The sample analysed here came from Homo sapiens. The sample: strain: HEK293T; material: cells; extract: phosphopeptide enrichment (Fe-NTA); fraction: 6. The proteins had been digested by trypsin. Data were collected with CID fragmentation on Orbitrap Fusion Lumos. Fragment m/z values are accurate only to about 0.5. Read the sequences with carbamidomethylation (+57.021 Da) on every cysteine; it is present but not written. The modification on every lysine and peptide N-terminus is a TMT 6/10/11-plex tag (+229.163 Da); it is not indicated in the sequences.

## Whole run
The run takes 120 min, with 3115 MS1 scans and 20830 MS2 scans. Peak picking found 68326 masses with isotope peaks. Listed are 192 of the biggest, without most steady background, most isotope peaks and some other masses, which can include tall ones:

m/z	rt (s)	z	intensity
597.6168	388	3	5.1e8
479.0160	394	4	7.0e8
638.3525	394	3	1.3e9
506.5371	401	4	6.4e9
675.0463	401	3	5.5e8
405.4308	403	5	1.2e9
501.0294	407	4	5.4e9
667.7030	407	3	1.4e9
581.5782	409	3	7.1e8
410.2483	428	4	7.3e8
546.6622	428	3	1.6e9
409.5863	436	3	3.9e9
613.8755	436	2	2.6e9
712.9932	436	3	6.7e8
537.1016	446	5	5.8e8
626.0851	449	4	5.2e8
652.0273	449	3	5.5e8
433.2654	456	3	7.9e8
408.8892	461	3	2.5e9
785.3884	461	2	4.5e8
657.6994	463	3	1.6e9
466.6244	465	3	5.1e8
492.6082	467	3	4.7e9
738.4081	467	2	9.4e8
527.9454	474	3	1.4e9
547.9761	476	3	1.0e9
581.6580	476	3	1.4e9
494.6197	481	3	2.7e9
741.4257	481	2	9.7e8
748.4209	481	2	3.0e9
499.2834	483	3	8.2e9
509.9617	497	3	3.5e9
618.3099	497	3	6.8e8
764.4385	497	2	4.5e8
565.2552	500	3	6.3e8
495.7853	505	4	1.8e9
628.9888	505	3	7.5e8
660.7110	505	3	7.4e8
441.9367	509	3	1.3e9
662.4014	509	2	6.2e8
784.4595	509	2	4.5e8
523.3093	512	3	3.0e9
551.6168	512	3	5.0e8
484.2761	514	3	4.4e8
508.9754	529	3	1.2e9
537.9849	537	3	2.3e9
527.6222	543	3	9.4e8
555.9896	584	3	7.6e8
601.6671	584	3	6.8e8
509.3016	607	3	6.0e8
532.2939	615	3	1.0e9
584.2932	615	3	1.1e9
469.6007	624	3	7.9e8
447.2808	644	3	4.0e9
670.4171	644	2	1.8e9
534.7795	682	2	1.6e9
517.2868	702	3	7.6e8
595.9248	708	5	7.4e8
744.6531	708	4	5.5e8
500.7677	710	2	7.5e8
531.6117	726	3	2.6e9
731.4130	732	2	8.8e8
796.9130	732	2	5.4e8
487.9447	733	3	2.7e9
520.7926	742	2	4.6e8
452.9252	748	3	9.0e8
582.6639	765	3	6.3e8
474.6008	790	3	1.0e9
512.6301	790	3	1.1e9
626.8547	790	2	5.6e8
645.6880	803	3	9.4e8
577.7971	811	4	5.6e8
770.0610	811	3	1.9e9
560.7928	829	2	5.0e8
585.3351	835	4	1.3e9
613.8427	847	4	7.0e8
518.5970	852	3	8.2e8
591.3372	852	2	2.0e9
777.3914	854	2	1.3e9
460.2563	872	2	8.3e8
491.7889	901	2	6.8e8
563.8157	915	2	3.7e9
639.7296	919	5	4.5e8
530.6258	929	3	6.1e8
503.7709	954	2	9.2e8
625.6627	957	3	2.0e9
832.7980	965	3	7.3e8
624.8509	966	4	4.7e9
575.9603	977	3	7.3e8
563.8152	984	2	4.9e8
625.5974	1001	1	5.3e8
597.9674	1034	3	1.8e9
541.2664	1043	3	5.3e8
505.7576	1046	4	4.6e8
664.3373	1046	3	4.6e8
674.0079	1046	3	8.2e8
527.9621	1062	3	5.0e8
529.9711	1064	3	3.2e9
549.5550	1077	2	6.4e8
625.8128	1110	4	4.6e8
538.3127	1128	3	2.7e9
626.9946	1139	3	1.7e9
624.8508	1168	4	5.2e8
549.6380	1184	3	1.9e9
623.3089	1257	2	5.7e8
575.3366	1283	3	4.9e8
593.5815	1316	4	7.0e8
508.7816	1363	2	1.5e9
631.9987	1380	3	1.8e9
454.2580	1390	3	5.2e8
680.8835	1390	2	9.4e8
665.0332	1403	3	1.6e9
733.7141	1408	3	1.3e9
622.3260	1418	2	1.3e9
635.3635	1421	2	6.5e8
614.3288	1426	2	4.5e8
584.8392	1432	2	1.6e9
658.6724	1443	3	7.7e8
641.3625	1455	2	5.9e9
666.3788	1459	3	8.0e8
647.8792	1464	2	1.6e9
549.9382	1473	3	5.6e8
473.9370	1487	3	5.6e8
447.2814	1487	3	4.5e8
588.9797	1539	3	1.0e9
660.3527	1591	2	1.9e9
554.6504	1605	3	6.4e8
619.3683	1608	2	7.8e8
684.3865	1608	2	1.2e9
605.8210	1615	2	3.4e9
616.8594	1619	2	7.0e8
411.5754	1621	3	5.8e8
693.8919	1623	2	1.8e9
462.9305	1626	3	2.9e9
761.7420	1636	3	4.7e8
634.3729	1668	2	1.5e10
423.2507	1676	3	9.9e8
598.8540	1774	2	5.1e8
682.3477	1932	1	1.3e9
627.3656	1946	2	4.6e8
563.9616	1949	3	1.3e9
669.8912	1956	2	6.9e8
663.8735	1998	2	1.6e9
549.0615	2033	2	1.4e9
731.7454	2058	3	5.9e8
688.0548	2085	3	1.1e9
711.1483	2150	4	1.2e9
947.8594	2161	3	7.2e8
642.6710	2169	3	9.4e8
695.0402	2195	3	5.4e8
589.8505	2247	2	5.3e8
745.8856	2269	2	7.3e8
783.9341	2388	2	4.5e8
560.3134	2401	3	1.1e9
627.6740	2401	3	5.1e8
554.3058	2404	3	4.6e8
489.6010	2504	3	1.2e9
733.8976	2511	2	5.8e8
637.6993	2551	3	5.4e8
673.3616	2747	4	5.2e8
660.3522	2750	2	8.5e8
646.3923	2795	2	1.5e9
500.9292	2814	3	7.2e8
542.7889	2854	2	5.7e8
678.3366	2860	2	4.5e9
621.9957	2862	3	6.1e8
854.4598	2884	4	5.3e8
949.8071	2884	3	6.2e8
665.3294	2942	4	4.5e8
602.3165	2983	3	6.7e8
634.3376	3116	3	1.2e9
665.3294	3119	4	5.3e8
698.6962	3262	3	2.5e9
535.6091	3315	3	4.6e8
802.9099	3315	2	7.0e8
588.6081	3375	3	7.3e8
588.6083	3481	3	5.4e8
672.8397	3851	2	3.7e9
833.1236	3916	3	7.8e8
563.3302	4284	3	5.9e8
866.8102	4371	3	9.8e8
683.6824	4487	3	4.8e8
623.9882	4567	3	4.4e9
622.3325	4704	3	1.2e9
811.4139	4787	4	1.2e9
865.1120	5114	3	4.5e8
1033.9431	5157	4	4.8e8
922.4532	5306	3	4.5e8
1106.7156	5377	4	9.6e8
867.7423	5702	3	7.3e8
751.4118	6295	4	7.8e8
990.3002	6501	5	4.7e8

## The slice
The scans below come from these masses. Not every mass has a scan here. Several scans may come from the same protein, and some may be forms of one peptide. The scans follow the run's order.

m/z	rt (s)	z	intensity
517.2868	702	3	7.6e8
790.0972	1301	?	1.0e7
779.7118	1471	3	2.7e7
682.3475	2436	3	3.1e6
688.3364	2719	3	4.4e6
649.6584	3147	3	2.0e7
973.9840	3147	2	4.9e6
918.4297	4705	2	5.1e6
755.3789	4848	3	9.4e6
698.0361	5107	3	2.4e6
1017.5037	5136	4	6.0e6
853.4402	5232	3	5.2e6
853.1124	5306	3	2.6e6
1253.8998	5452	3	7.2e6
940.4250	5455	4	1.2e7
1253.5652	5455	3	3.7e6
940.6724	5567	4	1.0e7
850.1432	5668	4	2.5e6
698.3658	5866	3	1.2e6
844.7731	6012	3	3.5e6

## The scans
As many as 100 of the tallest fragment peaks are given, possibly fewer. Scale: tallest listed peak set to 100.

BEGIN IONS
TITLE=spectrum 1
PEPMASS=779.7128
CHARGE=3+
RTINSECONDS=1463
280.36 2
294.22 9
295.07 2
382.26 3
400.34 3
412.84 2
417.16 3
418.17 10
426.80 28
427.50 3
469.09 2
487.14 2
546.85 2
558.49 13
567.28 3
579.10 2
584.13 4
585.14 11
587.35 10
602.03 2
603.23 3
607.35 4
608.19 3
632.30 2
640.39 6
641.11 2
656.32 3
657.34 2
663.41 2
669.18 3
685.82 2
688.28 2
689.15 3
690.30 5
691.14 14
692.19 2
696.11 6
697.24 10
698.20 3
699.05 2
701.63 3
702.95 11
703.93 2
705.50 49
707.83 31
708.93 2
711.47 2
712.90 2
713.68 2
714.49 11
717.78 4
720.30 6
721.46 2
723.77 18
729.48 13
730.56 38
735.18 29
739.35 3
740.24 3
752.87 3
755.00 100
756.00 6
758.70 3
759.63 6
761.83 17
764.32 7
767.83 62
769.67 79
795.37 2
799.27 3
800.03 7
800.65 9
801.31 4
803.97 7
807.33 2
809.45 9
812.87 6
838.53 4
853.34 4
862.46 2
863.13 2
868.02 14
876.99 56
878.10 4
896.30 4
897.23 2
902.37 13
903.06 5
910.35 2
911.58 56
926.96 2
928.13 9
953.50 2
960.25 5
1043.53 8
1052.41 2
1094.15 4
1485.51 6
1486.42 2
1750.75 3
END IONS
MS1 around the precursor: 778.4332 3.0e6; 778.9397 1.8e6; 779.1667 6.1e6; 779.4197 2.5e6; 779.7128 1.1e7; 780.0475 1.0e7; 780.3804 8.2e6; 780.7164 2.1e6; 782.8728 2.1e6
Ion assignments: none
Proposed peptides: not identified

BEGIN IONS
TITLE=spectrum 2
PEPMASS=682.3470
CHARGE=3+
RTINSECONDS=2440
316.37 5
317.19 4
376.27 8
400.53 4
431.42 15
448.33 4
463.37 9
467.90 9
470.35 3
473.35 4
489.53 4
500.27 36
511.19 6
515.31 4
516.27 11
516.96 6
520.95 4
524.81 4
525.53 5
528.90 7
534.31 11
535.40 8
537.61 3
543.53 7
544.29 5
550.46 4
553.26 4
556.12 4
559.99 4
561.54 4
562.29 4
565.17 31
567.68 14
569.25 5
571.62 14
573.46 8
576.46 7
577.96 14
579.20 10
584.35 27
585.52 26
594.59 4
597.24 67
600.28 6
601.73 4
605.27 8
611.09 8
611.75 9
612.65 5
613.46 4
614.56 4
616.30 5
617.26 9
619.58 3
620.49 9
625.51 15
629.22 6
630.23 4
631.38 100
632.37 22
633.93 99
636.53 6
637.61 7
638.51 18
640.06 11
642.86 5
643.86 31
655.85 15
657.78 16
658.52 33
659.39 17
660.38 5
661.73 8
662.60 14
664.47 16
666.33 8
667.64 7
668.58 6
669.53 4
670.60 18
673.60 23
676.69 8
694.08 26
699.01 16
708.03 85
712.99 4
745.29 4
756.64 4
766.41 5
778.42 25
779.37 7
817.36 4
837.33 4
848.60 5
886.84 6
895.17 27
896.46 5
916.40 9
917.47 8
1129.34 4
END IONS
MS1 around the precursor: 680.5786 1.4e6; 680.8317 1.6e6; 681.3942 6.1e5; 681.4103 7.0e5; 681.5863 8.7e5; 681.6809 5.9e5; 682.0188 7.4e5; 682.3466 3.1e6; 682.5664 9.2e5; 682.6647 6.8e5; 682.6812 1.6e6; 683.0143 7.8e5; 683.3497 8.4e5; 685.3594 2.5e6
Ion assignments: y1 = 376.27, y2 = 463.37, y3 = 534.31, y4 = 631.38, y5 = 778.42, b2 = 515.31, b7^2 = 577.96, b8^2 = 633.93, b9^2 = 708.03, y3-18 = 516.27, b3-18 = 584.35, b7-98^2 = 528.90, b9-18^2 = 699.01, y10-98^2 or y9^2 = 673.60, y4+i = 632.37, y5+i = 779.37
Proposed peptides: {"RESPT[Phospho]CNLFPASK": "low", "RES[Phospho]PTCNLFPASK": "low"}
Source protein: Proline/serine-rich coiled-coil protein 1 (PSRC1, Q6PGN9)

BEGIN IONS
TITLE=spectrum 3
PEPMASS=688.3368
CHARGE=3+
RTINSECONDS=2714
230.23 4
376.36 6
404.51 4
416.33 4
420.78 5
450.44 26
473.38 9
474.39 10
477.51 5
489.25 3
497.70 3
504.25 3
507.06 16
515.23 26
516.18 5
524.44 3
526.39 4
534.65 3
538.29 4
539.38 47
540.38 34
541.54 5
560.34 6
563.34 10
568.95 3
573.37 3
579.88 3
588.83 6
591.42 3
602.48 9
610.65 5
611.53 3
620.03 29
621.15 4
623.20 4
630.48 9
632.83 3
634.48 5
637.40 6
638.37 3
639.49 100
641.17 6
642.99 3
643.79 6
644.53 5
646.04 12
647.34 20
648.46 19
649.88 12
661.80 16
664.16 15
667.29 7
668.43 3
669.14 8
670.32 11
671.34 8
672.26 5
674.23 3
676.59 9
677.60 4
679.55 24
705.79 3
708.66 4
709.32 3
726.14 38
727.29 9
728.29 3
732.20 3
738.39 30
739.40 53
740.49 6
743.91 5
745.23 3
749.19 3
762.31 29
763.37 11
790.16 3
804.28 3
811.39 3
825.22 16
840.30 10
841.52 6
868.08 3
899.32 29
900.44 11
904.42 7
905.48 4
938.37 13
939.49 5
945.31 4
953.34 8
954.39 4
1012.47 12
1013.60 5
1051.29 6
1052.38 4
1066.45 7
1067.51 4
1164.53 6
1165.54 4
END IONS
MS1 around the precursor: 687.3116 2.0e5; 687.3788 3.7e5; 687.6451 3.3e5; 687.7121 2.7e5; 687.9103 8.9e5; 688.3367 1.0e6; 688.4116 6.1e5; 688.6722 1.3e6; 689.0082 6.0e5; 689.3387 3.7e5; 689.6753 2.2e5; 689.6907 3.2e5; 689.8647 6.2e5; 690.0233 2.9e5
Ion assignments: y6 = 560.34, y7 = 647.34, y8 = 762.31, y9 = 899.32, y9^2 = 450.44, y10 = 1012.47, y10^2 = 507.06, y11^2 = 563.34, y12^2 = 620.03, y14^2 = 726.14, b6 = 938.37, b8 = 1164.53, b3-98 = 515.23, b6-98 = 840.30, b9-98^2 = 602.48, b5 or b14-98^2 = 825.22, b3-98+i = 516.18, y8+i = 763.37, y9+i = 900.44, b6+i = 939.49, y10+i = 1013.60, b8+i = 1165.54
Proposed peptides: {"SES[Phospho]PDLILHDSGVSAAR": "high"}
Source protein: Transcription factor Sp9 (SP9, P0CG40)

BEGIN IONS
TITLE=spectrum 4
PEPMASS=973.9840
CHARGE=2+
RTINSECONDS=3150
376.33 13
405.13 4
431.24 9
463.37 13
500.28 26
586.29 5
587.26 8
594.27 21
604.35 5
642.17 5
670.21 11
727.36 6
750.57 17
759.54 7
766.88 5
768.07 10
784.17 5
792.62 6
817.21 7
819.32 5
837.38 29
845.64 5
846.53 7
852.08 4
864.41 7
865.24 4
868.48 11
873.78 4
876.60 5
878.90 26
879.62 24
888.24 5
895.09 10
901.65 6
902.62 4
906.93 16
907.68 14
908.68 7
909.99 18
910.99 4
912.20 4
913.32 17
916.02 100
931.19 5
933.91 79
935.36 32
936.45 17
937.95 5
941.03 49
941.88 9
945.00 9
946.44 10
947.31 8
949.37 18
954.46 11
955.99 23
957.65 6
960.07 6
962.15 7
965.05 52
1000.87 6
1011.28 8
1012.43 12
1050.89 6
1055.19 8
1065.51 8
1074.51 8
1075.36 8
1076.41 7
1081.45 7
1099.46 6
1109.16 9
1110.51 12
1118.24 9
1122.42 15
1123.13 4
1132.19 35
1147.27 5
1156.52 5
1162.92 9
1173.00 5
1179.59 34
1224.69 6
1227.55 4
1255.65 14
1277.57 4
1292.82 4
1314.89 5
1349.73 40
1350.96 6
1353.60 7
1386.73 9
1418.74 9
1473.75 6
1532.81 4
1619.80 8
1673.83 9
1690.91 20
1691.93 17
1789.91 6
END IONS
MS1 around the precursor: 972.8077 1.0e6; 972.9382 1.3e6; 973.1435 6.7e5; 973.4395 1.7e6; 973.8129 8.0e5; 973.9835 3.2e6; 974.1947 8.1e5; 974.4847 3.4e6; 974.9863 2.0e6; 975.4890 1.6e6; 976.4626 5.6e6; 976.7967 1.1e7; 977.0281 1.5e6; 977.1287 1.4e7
Ion assignments: y1 = 376.33, y2 = 463.37, y3 = 594.27, y6 = 837.38, y7 = 936.45, y8 = 1065.51, y9 = 1122.42, y10 = 1179.59, y12 = 1349.73, b2 = 431.24, b8 = 1011.28, b9 = 1110.51, b12 = 1353.60, y6-18 = 819.32, y13-98 = 1418.74, y14-98 = 1532.81, y14-98^2 = 766.88, b3-98 = 500.28, b5-98 = 670.21, b6-98 = 727.36, b7-18 = 864.41, b8-98 = 913.32, b9-98 = 1012.43, b10-98 = 1099.46, b11-98 = 1156.52, b12-98 = 1255.65, b13-98 = 1386.73, b14-98 = 1473.75, prec-18^2 = 965.05
Proposed peptides: {"SNS[Phospho]GLGGEVSGVMSK": "high"}
Source protein: LIM domain-containing protein 1 (LIMD1, Q9UGP4)

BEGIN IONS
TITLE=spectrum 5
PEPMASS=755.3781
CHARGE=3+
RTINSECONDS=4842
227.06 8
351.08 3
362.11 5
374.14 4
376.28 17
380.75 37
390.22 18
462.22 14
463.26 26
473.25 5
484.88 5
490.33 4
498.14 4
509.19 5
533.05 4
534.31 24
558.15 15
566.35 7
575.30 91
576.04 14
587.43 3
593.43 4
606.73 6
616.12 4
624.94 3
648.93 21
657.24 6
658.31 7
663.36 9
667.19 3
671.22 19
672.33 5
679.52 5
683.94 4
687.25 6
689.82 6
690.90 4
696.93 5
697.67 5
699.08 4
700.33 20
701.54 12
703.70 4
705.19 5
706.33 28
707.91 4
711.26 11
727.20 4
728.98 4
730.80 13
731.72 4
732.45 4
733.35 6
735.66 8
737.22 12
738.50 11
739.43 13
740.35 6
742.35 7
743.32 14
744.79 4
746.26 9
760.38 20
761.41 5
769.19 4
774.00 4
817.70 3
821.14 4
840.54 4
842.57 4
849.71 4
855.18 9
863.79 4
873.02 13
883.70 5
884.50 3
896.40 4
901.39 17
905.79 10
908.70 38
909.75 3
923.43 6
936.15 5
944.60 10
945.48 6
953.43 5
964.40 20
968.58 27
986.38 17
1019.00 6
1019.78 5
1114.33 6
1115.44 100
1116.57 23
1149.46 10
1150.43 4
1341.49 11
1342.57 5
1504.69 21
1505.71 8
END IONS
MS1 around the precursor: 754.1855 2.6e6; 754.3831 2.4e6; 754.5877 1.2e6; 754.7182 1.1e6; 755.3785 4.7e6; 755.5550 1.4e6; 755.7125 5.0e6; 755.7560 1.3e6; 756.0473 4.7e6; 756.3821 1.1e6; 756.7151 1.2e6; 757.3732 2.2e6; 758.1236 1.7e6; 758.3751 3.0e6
Ion assignments: y1 = 376.28, y2 = 463.26, y3 = 534.31, y4 = 663.36, y5 = 760.38, y5^2 = 380.75, y6 = 923.43, y6^2 = 462.22, y8 = 1149.46, y8^2 = 575.30, y9^2 = 648.93, b2 = 498.14, b6 = 968.58, b7 = 1115.44, b8^2 = 606.73, b9 = 1341.49, b9^2 = 671.22, b10 = 1504.69, b13^2 = 901.39, y5-18 = 742.35, b7^2 or b8-98^2 = 558.15, y5+i = 761.41, b7+i = 1116.57, y8+i = 1150.43, b9+i = 1342.57, b10+i = 1505.71
Proposed peptides: {"ST[Phospho]PPYLFPEYPEASK": "moderate", "STPPY[Phospho]LFPEYPEASK": "very low", "S[Phospho]TPPYLFPEYPEASK": "very low"}
Source protein: MORC family CW-type zinc finger protein 4 (MORC4, Q8TE76)

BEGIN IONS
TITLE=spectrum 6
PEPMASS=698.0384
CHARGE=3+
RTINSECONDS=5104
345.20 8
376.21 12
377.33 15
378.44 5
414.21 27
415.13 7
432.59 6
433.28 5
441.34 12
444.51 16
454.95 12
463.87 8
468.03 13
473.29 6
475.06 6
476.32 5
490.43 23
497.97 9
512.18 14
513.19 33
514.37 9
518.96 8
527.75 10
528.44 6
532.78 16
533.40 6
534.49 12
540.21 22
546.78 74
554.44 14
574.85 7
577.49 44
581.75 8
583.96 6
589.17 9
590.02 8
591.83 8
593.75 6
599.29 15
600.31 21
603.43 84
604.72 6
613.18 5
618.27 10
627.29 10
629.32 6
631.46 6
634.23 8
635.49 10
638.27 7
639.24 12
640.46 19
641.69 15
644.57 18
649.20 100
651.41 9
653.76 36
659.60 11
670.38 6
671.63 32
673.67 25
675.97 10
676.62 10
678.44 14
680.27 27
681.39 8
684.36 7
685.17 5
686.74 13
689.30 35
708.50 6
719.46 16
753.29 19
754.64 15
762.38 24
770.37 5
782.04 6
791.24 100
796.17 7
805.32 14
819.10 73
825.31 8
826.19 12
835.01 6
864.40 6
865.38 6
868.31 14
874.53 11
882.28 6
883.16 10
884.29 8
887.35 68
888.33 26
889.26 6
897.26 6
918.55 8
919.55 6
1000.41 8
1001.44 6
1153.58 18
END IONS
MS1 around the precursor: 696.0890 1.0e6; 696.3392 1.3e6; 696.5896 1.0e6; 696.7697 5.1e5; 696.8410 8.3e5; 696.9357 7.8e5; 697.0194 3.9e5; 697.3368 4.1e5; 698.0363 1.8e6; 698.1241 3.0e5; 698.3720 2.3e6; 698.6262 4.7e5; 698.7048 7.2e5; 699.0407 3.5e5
Ion assignments: y4 = 476.32, y6 = 689.30, y8 = 887.35, y8^2 = 444.51, y14^2 = 791.24, y15^2 = 874.53, b1 = 345.20, b2 = 512.18, b4 = 708.50, b5 = 864.40, b6^2 = 490.43, b7^2 = 546.78, b8^2 = 603.43, b2-98 = 414.21, b6-98^2 = 441.34, b7-98^2 = 497.97, b8-98^2 = 554.44, b10-98^2 = 653.76, b2-98+i = 415.13, y8+i = 888.33
Proposed peptides: {"DS[Phospho]PVRDLLPTVNSLTR": "very high"}
Source protein: Proline/serine-rich coiled-coil protein 1 (PSRC1, Q6PGN9)

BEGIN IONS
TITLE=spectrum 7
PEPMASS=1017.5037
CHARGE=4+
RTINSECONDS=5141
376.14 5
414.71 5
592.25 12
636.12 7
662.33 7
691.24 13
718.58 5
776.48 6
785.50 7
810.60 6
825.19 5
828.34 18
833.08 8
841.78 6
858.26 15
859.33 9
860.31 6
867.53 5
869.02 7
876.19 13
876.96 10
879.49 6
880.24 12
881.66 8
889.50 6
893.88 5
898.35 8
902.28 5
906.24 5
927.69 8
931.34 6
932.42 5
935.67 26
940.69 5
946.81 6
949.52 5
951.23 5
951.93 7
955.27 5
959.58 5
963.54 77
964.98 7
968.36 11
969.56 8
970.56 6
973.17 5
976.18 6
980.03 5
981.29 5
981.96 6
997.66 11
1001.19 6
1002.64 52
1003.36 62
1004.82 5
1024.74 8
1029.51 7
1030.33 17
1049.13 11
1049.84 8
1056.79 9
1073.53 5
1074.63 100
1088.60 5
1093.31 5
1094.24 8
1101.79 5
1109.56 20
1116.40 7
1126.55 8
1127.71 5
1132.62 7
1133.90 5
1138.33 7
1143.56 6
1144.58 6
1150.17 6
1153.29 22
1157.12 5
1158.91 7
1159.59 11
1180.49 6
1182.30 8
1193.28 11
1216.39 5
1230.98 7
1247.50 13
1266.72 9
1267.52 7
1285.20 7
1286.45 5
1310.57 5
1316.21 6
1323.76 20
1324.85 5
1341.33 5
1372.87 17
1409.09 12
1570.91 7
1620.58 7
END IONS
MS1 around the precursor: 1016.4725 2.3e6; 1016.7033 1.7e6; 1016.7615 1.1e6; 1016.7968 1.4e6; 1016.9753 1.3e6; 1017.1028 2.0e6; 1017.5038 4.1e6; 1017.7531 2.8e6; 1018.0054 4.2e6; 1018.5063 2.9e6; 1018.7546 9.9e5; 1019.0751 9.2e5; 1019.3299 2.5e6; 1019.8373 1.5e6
Ion assignments: y1 = 376.14, y3 = 592.25, y4 = 691.24, y5 = 828.34, y18^2 = 1109.56, b3 = 636.12, b5 = 880.24, b6 = 981.29, b12^2 = 841.78, b16^2 = 1094.24, b21^2 = 1372.87, b9-17 = 1286.45, b13-98^2 = 876.19, b18-98^2 or b28-18^3 = 1153.29, b19^2 or y9 = 1266.72, b21-98^2 or y10 = 1323.76
Proposed peptides: {"YQDEDTPPQEHIS[Phospho]PQITNEVIGPELVHVSEK": "moderate", "YQDEDT[Phospho]PPQEHISPQITNEVIGPELVHVSEK": "very low"}
Source protein: Disks large homolog 1 (DLG1, Q12959)

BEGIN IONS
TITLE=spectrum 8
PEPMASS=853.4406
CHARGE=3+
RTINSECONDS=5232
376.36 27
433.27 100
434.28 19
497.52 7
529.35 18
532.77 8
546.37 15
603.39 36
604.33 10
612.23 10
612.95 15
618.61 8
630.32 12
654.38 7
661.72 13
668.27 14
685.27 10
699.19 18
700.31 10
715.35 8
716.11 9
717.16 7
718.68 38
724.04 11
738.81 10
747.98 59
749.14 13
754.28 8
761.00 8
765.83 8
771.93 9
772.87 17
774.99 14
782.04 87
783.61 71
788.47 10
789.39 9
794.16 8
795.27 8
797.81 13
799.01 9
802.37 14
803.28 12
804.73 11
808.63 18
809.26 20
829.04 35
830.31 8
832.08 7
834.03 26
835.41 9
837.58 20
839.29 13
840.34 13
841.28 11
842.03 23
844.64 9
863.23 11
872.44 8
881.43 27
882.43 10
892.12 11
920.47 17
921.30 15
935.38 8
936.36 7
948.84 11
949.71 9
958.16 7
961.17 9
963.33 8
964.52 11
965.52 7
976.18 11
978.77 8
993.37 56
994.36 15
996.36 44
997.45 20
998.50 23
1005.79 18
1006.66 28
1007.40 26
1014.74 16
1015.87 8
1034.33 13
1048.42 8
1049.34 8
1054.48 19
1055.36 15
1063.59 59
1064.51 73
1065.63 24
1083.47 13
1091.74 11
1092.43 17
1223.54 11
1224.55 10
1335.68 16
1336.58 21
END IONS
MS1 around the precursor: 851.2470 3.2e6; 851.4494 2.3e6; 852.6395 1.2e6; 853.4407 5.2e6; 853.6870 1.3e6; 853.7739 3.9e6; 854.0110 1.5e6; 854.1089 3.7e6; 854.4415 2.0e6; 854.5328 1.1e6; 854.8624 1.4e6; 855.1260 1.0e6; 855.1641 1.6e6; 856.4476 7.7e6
Ion assignments: y1 = 376.36, y2 = 433.27, y3 = 546.37, y4 = 603.39, y5 = 718.68, y7 = 996.36, y9 = 1223.54, y12^2 = 747.98, y13^2 = 783.61, b3 = 529.35, b4 = 630.32, b7 = 993.37, b8 = 1064.51, b11 = 1335.68, b11^2 = 668.27, b13^2 = 782.04, b18^2 = 1063.59, b17-98^2 = 958.16, b18-98^2 = 1014.74, y6 or y15^2 = 881.43, y2+i = 434.28, y4+i = 604.33, b7+i = 994.36, y7+i = 997.45, b8+i = 1065.63, y9+i = 1224.55
Proposed peptides: {"SVLTS[Phospho]PVAN[Deamidated]GVNLDYDGLGK": "high"}
Source protein: Lysine-specific demethylase 2A (KDM2A, Q9Y2K7)

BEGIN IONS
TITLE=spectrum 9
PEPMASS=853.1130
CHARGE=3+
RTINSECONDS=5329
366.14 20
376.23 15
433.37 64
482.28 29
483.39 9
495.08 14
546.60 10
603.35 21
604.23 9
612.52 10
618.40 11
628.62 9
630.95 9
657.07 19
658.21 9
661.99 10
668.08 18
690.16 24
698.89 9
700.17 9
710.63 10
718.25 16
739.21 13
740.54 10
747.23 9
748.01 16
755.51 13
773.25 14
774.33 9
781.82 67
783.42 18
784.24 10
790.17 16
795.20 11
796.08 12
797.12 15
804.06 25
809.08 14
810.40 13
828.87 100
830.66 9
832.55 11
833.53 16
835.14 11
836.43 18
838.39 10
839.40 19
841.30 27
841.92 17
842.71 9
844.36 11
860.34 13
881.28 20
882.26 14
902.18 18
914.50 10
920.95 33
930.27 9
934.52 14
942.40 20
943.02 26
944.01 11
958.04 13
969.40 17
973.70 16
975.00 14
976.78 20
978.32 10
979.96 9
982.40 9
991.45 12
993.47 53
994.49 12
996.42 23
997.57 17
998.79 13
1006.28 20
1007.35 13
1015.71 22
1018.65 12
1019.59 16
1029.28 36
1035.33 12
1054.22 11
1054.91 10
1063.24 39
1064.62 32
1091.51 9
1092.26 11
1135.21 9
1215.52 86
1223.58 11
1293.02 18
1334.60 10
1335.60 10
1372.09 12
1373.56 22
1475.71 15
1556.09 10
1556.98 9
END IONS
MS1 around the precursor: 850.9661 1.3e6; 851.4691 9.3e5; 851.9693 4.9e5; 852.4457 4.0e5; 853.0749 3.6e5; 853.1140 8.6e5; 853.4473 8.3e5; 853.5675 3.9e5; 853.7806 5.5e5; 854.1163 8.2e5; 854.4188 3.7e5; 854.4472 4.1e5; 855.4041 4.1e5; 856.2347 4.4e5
Compared with scan 8, this peptide measures about 0.98 Da lighter. The peaks in common include that scan's b13^2, b18^2, y1, y2, y4, y5, y7 and y9.
Ion assignments: y1 = 376.23, y2 = 433.37, y4 = 603.35, y5 = 718.25, y7 = 996.42, y9 = 1223.58, y10^2 = 661.99, y14^2 = 832.55, b7 = 993.47, b8 = 1064.62, b10^2 = 618.40, b11 = 1334.60, b11^2 = 668.08, b13^2 = 781.82, b15^2 = 920.95, b18^2 = 1063.24, b14-98^2 = 790.17, y6 or y15^2 = 881.28, b19^2 or y8-18 = 1091.51, y4+i = 604.23, b7+i = 994.49, y7+i = 997.57, b11+i = 1335.60
Proposed peptides: {"SVLTS[Phospho]PVANGVNLDYDGLGK": "moderate", "SVLT[Phospho]SPVANGVNLDYDGLGK": "very low", "S[Phospho]VLTSPVANGVNLDYDGLGK": "very low"}
Source protein: Lysine-specific demethylase 2A (KDM2A, Q9Y2K7)

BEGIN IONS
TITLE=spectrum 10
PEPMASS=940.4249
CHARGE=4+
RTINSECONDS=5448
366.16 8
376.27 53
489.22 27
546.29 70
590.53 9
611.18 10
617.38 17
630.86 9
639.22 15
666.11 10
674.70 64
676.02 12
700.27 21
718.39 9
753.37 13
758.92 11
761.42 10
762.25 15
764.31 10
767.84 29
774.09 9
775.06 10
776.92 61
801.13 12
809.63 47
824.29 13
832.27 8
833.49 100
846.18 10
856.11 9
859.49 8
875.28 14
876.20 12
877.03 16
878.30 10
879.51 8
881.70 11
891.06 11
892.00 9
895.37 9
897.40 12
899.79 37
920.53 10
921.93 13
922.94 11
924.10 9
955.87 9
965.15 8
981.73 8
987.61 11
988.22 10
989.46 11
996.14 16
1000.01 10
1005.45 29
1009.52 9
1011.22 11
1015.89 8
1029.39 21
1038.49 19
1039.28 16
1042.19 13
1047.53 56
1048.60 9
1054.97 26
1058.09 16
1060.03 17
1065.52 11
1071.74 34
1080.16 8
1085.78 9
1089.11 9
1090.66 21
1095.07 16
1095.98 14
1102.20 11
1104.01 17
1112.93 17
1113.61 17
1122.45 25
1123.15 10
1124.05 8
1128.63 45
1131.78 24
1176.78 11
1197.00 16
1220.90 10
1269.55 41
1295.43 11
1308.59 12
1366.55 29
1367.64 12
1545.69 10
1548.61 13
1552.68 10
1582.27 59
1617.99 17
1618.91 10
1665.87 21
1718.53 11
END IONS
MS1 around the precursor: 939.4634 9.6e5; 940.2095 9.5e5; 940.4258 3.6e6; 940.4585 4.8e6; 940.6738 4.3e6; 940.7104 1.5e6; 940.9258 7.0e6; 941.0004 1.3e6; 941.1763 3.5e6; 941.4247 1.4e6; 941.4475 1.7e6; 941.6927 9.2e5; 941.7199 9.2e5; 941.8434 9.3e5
Ion assignments: y1 = 376.27, y3 = 546.29, y4 = 617.38, y5 = 674.70, y6 = 761.42, y17^2 = 1047.53, y18^2 = 1104.01, y19^2 = 1197.00, b4 = 764.31, b5 = 878.30, b10 = 1295.43, b11 = 1366.55, b12 = 1552.68, b12^2 = 776.92, b13 = 1665.87, b13^2 = 833.49, b16^2 = 1005.45, b17^2 = 1089.11, b20^2 = 1269.55, y15-98^2 = 891.06, b18-98^2 = 1113.61, y2 or y8^2 = 489.22, b11+i = 1367.64
Proposed peptides: {"WAYNNSDGGTAWISQES[Phospho]FDVDETDSGAGLK": "moderate", "WAYNNSDGGTAWISQESFDVDET[Phospho]DSGAGLK": "very low"}
Source protein: DNA fragmentation factor subunit alpha (DFFA, O00273)

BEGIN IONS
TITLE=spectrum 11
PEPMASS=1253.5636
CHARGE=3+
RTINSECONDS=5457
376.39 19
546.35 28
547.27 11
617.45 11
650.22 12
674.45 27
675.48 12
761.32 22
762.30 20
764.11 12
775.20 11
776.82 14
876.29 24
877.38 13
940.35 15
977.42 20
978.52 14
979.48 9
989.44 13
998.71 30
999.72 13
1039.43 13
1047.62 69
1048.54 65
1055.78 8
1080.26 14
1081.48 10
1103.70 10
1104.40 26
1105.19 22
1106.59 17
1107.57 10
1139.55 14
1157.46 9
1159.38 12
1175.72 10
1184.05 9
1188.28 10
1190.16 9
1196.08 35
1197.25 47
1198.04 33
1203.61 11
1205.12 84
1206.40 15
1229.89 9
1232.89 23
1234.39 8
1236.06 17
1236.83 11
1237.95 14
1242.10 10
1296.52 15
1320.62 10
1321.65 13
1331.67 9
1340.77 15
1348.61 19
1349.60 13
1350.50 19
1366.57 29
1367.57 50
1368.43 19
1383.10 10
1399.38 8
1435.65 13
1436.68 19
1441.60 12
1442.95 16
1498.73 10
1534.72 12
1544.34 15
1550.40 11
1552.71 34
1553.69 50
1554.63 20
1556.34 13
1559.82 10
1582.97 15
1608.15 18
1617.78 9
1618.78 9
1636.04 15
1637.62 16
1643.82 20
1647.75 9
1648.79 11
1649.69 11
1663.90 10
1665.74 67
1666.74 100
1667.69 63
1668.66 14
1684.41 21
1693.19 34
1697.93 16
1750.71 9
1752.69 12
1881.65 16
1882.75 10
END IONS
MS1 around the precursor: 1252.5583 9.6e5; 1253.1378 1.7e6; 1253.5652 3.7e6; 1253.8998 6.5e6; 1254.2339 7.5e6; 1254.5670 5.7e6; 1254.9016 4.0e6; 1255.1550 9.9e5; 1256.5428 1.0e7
Ion assignments: y3 = 546.35, y4 = 617.45, y5 = 674.45, y6 = 761.32, y8 = 977.42, y9 = 1106.59, y11 = 1320.62, y12 = 1435.65, y15^2 = 940.35, y17^2 = 1047.62, y19^2 = 1197.25, y25^2 = 1441.60, b3 = 650.22, b11 = 1366.57, b12 = 1552.71, b13 = 1665.74, b14 = 1752.69, y10-18 = 1203.61, y17-98^2 = 998.71, b13-18 = 1647.75, b11-18 or y24-98^2 = 1348.61, y3+i = 547.27, y5+i = 675.48, y8+i = 978.52, y9+i = 1107.57
Proposed peptides: {"WAYNNSDGGTAWISQES[Phospho]FDVDETDSGAGLK": "moderate", "WAYNNSDGGTAWIS[Phospho]QESFDVDETDSGAGLK": "very low"}
Source protein: DNA fragmentation factor subunit alpha (DFFA, O00273)

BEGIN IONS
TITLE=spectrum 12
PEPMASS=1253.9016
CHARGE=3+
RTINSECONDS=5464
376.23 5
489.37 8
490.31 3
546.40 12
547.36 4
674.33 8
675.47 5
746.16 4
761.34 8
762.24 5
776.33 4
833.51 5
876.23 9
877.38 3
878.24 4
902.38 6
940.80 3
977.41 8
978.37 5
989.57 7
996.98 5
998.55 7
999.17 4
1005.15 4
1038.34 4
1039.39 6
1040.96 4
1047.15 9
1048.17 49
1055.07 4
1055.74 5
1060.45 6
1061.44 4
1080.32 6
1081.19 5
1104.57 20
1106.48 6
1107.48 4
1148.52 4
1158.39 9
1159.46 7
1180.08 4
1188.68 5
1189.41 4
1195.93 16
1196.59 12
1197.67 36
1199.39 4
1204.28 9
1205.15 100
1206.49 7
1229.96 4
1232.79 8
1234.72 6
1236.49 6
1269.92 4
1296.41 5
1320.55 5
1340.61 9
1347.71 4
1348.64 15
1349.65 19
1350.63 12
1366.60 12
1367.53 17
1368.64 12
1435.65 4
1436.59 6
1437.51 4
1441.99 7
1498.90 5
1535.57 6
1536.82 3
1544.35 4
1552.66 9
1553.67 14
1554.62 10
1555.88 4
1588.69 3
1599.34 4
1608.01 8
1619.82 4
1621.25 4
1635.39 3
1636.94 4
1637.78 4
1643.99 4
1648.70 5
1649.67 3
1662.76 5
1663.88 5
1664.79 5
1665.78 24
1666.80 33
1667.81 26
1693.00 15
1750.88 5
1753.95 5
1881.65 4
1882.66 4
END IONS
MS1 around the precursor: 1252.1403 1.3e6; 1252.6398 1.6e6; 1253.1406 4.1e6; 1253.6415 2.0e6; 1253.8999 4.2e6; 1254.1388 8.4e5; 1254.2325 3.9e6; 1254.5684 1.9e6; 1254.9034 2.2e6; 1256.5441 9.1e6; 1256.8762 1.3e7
Ion assignments: y1 = 376.23, y2 = 489.37, y3 = 546.40, y5 = 674.33, y6 = 761.34, y7 = 876.23, y8 = 977.41, y9 = 1106.48, y11 = 1320.55, y12 = 1435.65, y20^2 = 1232.79, y26^2 = 1498.90, y27^2 = 1555.88, b11 = 1367.53, b12 = 1553.67, b13 = 1666.80, b14 = 1753.95, b29^2 = 1693.00, y17-98^2 = 998.55, y18-98^2 = 1055.07, y24-98^2 = 1348.64, b11-18 = 1349.65, b13-18 = 1648.70, y2+i = 490.31, y3+i = 547.36, y6+i = 762.24, y7+i = 877.38, y8+i = 978.37, y9+i = 1107.48, b11+i = 1368.64, b12+i = 1554.62, b13+i = 1667.81
Proposed peptides: {"WAYNN[Deamidated]SDGGTAWISQES[Phospho]FDVDETDSGAGLK": "very low", "WAYN[Deamidated]NSDGGTAWISQES[Phospho]FDVDETDSGAGLK": "very low", "WAYNNSDGGTAWISQES[Phospho]FDVDETDSGAGLK with an M+1 precursor": "very low", "WAYNNSDGGTAWIS[Phospho]QESFDVDETDSGAGLK with an M+1 precursor": "very low"}
Source protein: DNA fragmentation factor subunit alpha (DFFA, O00273)

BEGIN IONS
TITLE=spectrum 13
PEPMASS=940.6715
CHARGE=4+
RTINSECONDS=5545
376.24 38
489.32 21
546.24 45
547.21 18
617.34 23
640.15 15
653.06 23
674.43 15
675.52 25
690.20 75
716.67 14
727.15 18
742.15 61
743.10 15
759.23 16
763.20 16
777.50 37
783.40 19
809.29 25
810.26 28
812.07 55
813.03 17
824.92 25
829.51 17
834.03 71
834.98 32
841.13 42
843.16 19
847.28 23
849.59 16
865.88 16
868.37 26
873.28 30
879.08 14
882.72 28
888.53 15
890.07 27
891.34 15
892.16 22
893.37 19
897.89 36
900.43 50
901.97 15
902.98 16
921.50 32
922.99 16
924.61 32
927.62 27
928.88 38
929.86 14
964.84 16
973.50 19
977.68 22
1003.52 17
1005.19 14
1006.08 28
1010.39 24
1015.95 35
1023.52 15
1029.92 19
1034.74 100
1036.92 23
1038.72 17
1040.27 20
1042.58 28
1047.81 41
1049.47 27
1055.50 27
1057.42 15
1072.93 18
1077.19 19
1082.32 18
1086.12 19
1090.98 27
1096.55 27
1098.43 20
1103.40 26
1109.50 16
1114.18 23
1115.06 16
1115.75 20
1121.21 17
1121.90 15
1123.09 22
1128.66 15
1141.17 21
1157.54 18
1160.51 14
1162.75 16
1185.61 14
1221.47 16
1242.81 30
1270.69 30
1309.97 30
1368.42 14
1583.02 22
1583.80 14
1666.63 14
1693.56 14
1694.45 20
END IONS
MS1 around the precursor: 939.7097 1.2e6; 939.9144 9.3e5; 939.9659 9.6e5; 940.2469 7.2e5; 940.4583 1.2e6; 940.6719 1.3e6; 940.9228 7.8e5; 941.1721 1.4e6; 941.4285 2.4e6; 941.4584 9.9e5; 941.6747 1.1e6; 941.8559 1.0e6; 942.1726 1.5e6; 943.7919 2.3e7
Ion assignments: y1 = 376.24, y2 = 489.32, y3 = 546.24, y4 = 617.34, y5 = 674.43, y8 = 977.68, y10 = 1221.47, y15^2 = 900.43, y19^2 = 1157.54, b18-98^2 = 1114.18, y3+i = 547.21
Proposed peptides: {"WAYNN[Deamidated]S[Phospho]DGGTAWISQESFDVDETDSGAGLK": "low", "WAYN[Deamidated]NS[Phospho]DGGTAWISQESFDVDETDSGAGLK": "very low"}
Source protein: DNA fragmentation factor subunit alpha (DFFA, O00273), if the peptide is right

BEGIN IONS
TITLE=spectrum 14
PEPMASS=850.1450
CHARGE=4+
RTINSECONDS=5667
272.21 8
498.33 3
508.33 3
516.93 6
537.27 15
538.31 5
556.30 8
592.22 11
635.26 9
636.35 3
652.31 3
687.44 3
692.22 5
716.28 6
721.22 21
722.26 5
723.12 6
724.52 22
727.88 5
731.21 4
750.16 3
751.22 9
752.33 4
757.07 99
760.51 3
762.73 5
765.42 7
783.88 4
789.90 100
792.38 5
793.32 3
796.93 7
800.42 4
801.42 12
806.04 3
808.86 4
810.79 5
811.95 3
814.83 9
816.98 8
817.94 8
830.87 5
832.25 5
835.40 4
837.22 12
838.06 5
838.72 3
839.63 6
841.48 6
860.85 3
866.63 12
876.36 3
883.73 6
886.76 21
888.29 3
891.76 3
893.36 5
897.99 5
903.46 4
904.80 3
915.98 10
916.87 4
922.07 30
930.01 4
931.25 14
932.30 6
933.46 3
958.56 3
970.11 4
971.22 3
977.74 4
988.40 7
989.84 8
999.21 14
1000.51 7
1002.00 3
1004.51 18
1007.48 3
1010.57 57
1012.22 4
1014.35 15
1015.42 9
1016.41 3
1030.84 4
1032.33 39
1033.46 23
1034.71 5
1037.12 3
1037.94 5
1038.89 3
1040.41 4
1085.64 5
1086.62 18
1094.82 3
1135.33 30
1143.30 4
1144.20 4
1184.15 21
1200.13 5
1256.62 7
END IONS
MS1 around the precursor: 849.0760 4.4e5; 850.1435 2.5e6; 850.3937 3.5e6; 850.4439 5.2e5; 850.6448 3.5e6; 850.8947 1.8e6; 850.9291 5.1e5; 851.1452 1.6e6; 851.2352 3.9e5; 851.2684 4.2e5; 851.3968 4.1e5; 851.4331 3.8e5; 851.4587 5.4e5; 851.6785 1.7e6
Ion assignments: y2 = 272.21, y5 = 635.26, y6 = 750.16, y8 = 1000.51, y18^2 = 1086.62, y19^2 = 1135.33, y19^3 = 757.07, b3 = 592.22, b4 = 721.22, b6 = 931.25, b7 = 1032.33, b12^2 = 814.83, y5-98 = 537.27, y6-98 = 652.31, y11-98 = 1256.62, b7-18 = 1014.35, b12-98^2 = 765.42, y14^2 or y15-98^2 = 837.22, y5+i = 636.35, b4+i = 722.26, b6+i = 932.30, b7+i = 1033.46
Proposed peptides: {"SCDEPLTPPPHS[Phospho]PTSMLQLIHDPVS[Phospho]PR": "high"}
Source protein: Lysine-specific demethylase 2A (KDM2A, Q9Y2K7)

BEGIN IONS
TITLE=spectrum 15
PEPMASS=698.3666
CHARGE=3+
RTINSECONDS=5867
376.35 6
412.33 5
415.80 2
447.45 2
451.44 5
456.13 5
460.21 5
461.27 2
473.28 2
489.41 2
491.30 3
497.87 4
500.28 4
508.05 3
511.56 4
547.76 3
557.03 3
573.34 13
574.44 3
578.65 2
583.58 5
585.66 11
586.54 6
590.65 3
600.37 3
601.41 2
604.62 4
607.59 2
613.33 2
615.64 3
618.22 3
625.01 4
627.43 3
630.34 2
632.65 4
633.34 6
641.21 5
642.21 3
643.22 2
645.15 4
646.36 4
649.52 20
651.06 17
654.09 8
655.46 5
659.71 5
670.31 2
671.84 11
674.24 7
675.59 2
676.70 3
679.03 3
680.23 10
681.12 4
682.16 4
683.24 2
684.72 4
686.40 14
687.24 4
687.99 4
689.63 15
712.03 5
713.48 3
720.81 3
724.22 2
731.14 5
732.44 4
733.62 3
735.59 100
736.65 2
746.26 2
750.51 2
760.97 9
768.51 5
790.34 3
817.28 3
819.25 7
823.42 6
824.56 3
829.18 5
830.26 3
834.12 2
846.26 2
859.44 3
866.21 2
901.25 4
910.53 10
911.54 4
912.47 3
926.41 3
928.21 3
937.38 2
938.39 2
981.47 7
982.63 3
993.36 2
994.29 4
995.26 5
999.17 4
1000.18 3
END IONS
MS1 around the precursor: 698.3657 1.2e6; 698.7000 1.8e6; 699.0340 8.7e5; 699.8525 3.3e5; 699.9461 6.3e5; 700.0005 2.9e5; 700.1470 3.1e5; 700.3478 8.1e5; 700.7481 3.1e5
Ion assignments: y4 = 460.21, y5 = 573.34, y6 = 686.40, y7 = 823.42, y8 = 910.53, y9 = 981.47, b12^2 = 760.97, y5+i = 574.44, y6+i = 687.24, y7+i = 824.56, y8+i = 911.54, y9+i = 982.63
Proposed peptides: {"ET[Phospho]SSDVALASHILTALR": "low", "ETS[Phospho]SDVALASHILTALR": "very low", "ETSS[Phospho]DVALASHILTALR": "very low"}
Source protein: DNA fragmentation factor subunit alpha (DFFA, O00273)

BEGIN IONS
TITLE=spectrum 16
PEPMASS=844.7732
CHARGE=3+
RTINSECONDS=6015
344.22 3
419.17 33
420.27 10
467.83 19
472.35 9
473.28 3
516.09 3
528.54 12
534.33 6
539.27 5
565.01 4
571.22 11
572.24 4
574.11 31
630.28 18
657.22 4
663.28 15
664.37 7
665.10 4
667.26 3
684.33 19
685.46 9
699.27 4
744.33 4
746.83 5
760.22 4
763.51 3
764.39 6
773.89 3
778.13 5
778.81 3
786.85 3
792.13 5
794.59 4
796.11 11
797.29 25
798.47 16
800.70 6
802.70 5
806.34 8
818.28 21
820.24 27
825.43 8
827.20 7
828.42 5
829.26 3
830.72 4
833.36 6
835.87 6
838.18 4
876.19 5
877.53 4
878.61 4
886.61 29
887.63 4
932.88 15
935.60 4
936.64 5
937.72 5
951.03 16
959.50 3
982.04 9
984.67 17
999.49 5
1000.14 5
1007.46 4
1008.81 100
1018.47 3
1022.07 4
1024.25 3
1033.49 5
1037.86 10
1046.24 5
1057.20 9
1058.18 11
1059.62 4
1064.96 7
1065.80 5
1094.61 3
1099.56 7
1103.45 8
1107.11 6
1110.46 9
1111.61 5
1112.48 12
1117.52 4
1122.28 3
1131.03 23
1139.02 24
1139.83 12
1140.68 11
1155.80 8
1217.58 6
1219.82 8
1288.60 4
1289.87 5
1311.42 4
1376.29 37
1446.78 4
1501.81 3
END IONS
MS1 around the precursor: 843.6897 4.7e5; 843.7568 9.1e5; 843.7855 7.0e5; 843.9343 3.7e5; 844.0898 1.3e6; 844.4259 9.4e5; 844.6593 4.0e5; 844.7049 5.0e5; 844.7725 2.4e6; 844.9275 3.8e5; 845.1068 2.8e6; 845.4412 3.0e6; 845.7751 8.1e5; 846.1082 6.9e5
Ion assignments: y3 = 419.17, y4 = 534.33, y5 = 663.28, y7^2 = 467.83, y9^2 = 574.11, y10^2 = 657.22, y13^2 = 820.24, b1 = 344.22, b3 = 571.22, b4 = 684.33, b5 = 797.29, b9 = 1219.82, b14^2 = 935.60, b15^2 = 1000.14, y6-18 = 760.22, b14-98^2 = 886.61, b15-98^2 = 951.03, b16-98^2 = 1008.81, b17-98^2 = 1064.96, b18-98^2 = 1131.03, y3+i = 420.27, b3+i = 572.24, y5+i = 664.37, b4+i = 685.46, b5+i = 798.47
Proposed peptides: {"NQVIIPLVLS[Phospho]PDRDEDLMR": "very high"}
Source protein: Mediator of RNA polymerase II transcription subunit 8 (MED8, Q96G25)

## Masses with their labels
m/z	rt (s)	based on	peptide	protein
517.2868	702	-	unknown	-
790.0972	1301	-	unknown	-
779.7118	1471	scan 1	unknown	-
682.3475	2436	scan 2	RESPT[Phospho]CNLFPASK (site uncertain)	PSRC1
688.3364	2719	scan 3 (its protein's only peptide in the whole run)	SES[Phospho]PDLILHDSGVSAAR	SP9 (rests on one peptide)
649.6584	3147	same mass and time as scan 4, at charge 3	SNS[Phospho]GLGGEVSGVMSK	LIMD1
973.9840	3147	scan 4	SNS[Phospho]GLGGEVSGVMSK	LIMD1
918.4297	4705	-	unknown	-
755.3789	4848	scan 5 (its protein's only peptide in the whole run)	ST[Phospho]PPYLFPEYPEASK (site uncertain)	MORC4 (rests on one peptide)
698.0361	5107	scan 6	DS[Phospho]PVRDLLPTVNSLTR	PSRC1
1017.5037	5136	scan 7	YQDEDTPPQEHIS[Phospho]PQITNEVIGPELVHVSEK (site uncertain)	DLG1
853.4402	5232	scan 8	SVLTS[Phospho]PVAN[Deamidated]GVNLDYDGLGK	KDM2A
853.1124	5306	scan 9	SVLTS[Phospho]PVANGVNLDYDGLGK (site uncertain)	KDM2A
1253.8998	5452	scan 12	WAYNN[Deamidated]SDGGTAWISQES[Phospho]FDVDETDSGAGLK (modification uncertain)	DFFA
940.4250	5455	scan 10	WAYNNSDGGTAWISQES[Phospho]FDVDETDSGAGLK (site uncertain)	DFFA
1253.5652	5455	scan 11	WAYNNSDGGTAWISQES[Phospho]FDVDETDSGAGLK (site uncertain)	DFFA
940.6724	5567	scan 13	WAYNN[Deamidated]S[Phospho]DGGTAWISQESFDVDETDSGAGLK (only a guess)	DFFA, if the peptide is right
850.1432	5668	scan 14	SCDEPLTPPPHS[Phospho]PTSMLQLIHDPVS[Phospho]PR	KDM2A
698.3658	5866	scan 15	ET[Phospho]SSDVALASHILTALR (site uncertain)	DFFA
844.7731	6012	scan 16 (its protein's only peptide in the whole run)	NQVIIPLVLS[Phospho]PDRDEDLMR	MED8 (rests on one peptide)

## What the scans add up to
- Scans 2 and 6: 2 peptides of Proline/serine-rich coiled-coil protein 1 (PSRC1, Q6PGN9). These scans cover residues 121-136 and 173-185 of its 363 residues.
- Scans 8, 9 and 14: 2 peptides of Lysine-specific demethylase 2A (KDM2A, Q9Y2K7). These scans cover residues 390-409 and 707-733 of its 1162 residues.
- Scans 10, 11, 12 and 15: 2 peptides of DNA fragmentation factor subunit alpha (DFFA, O00273). These scans cover residues 94-123 and 230-246 of its 331 residues. Scan 13 may belong here too.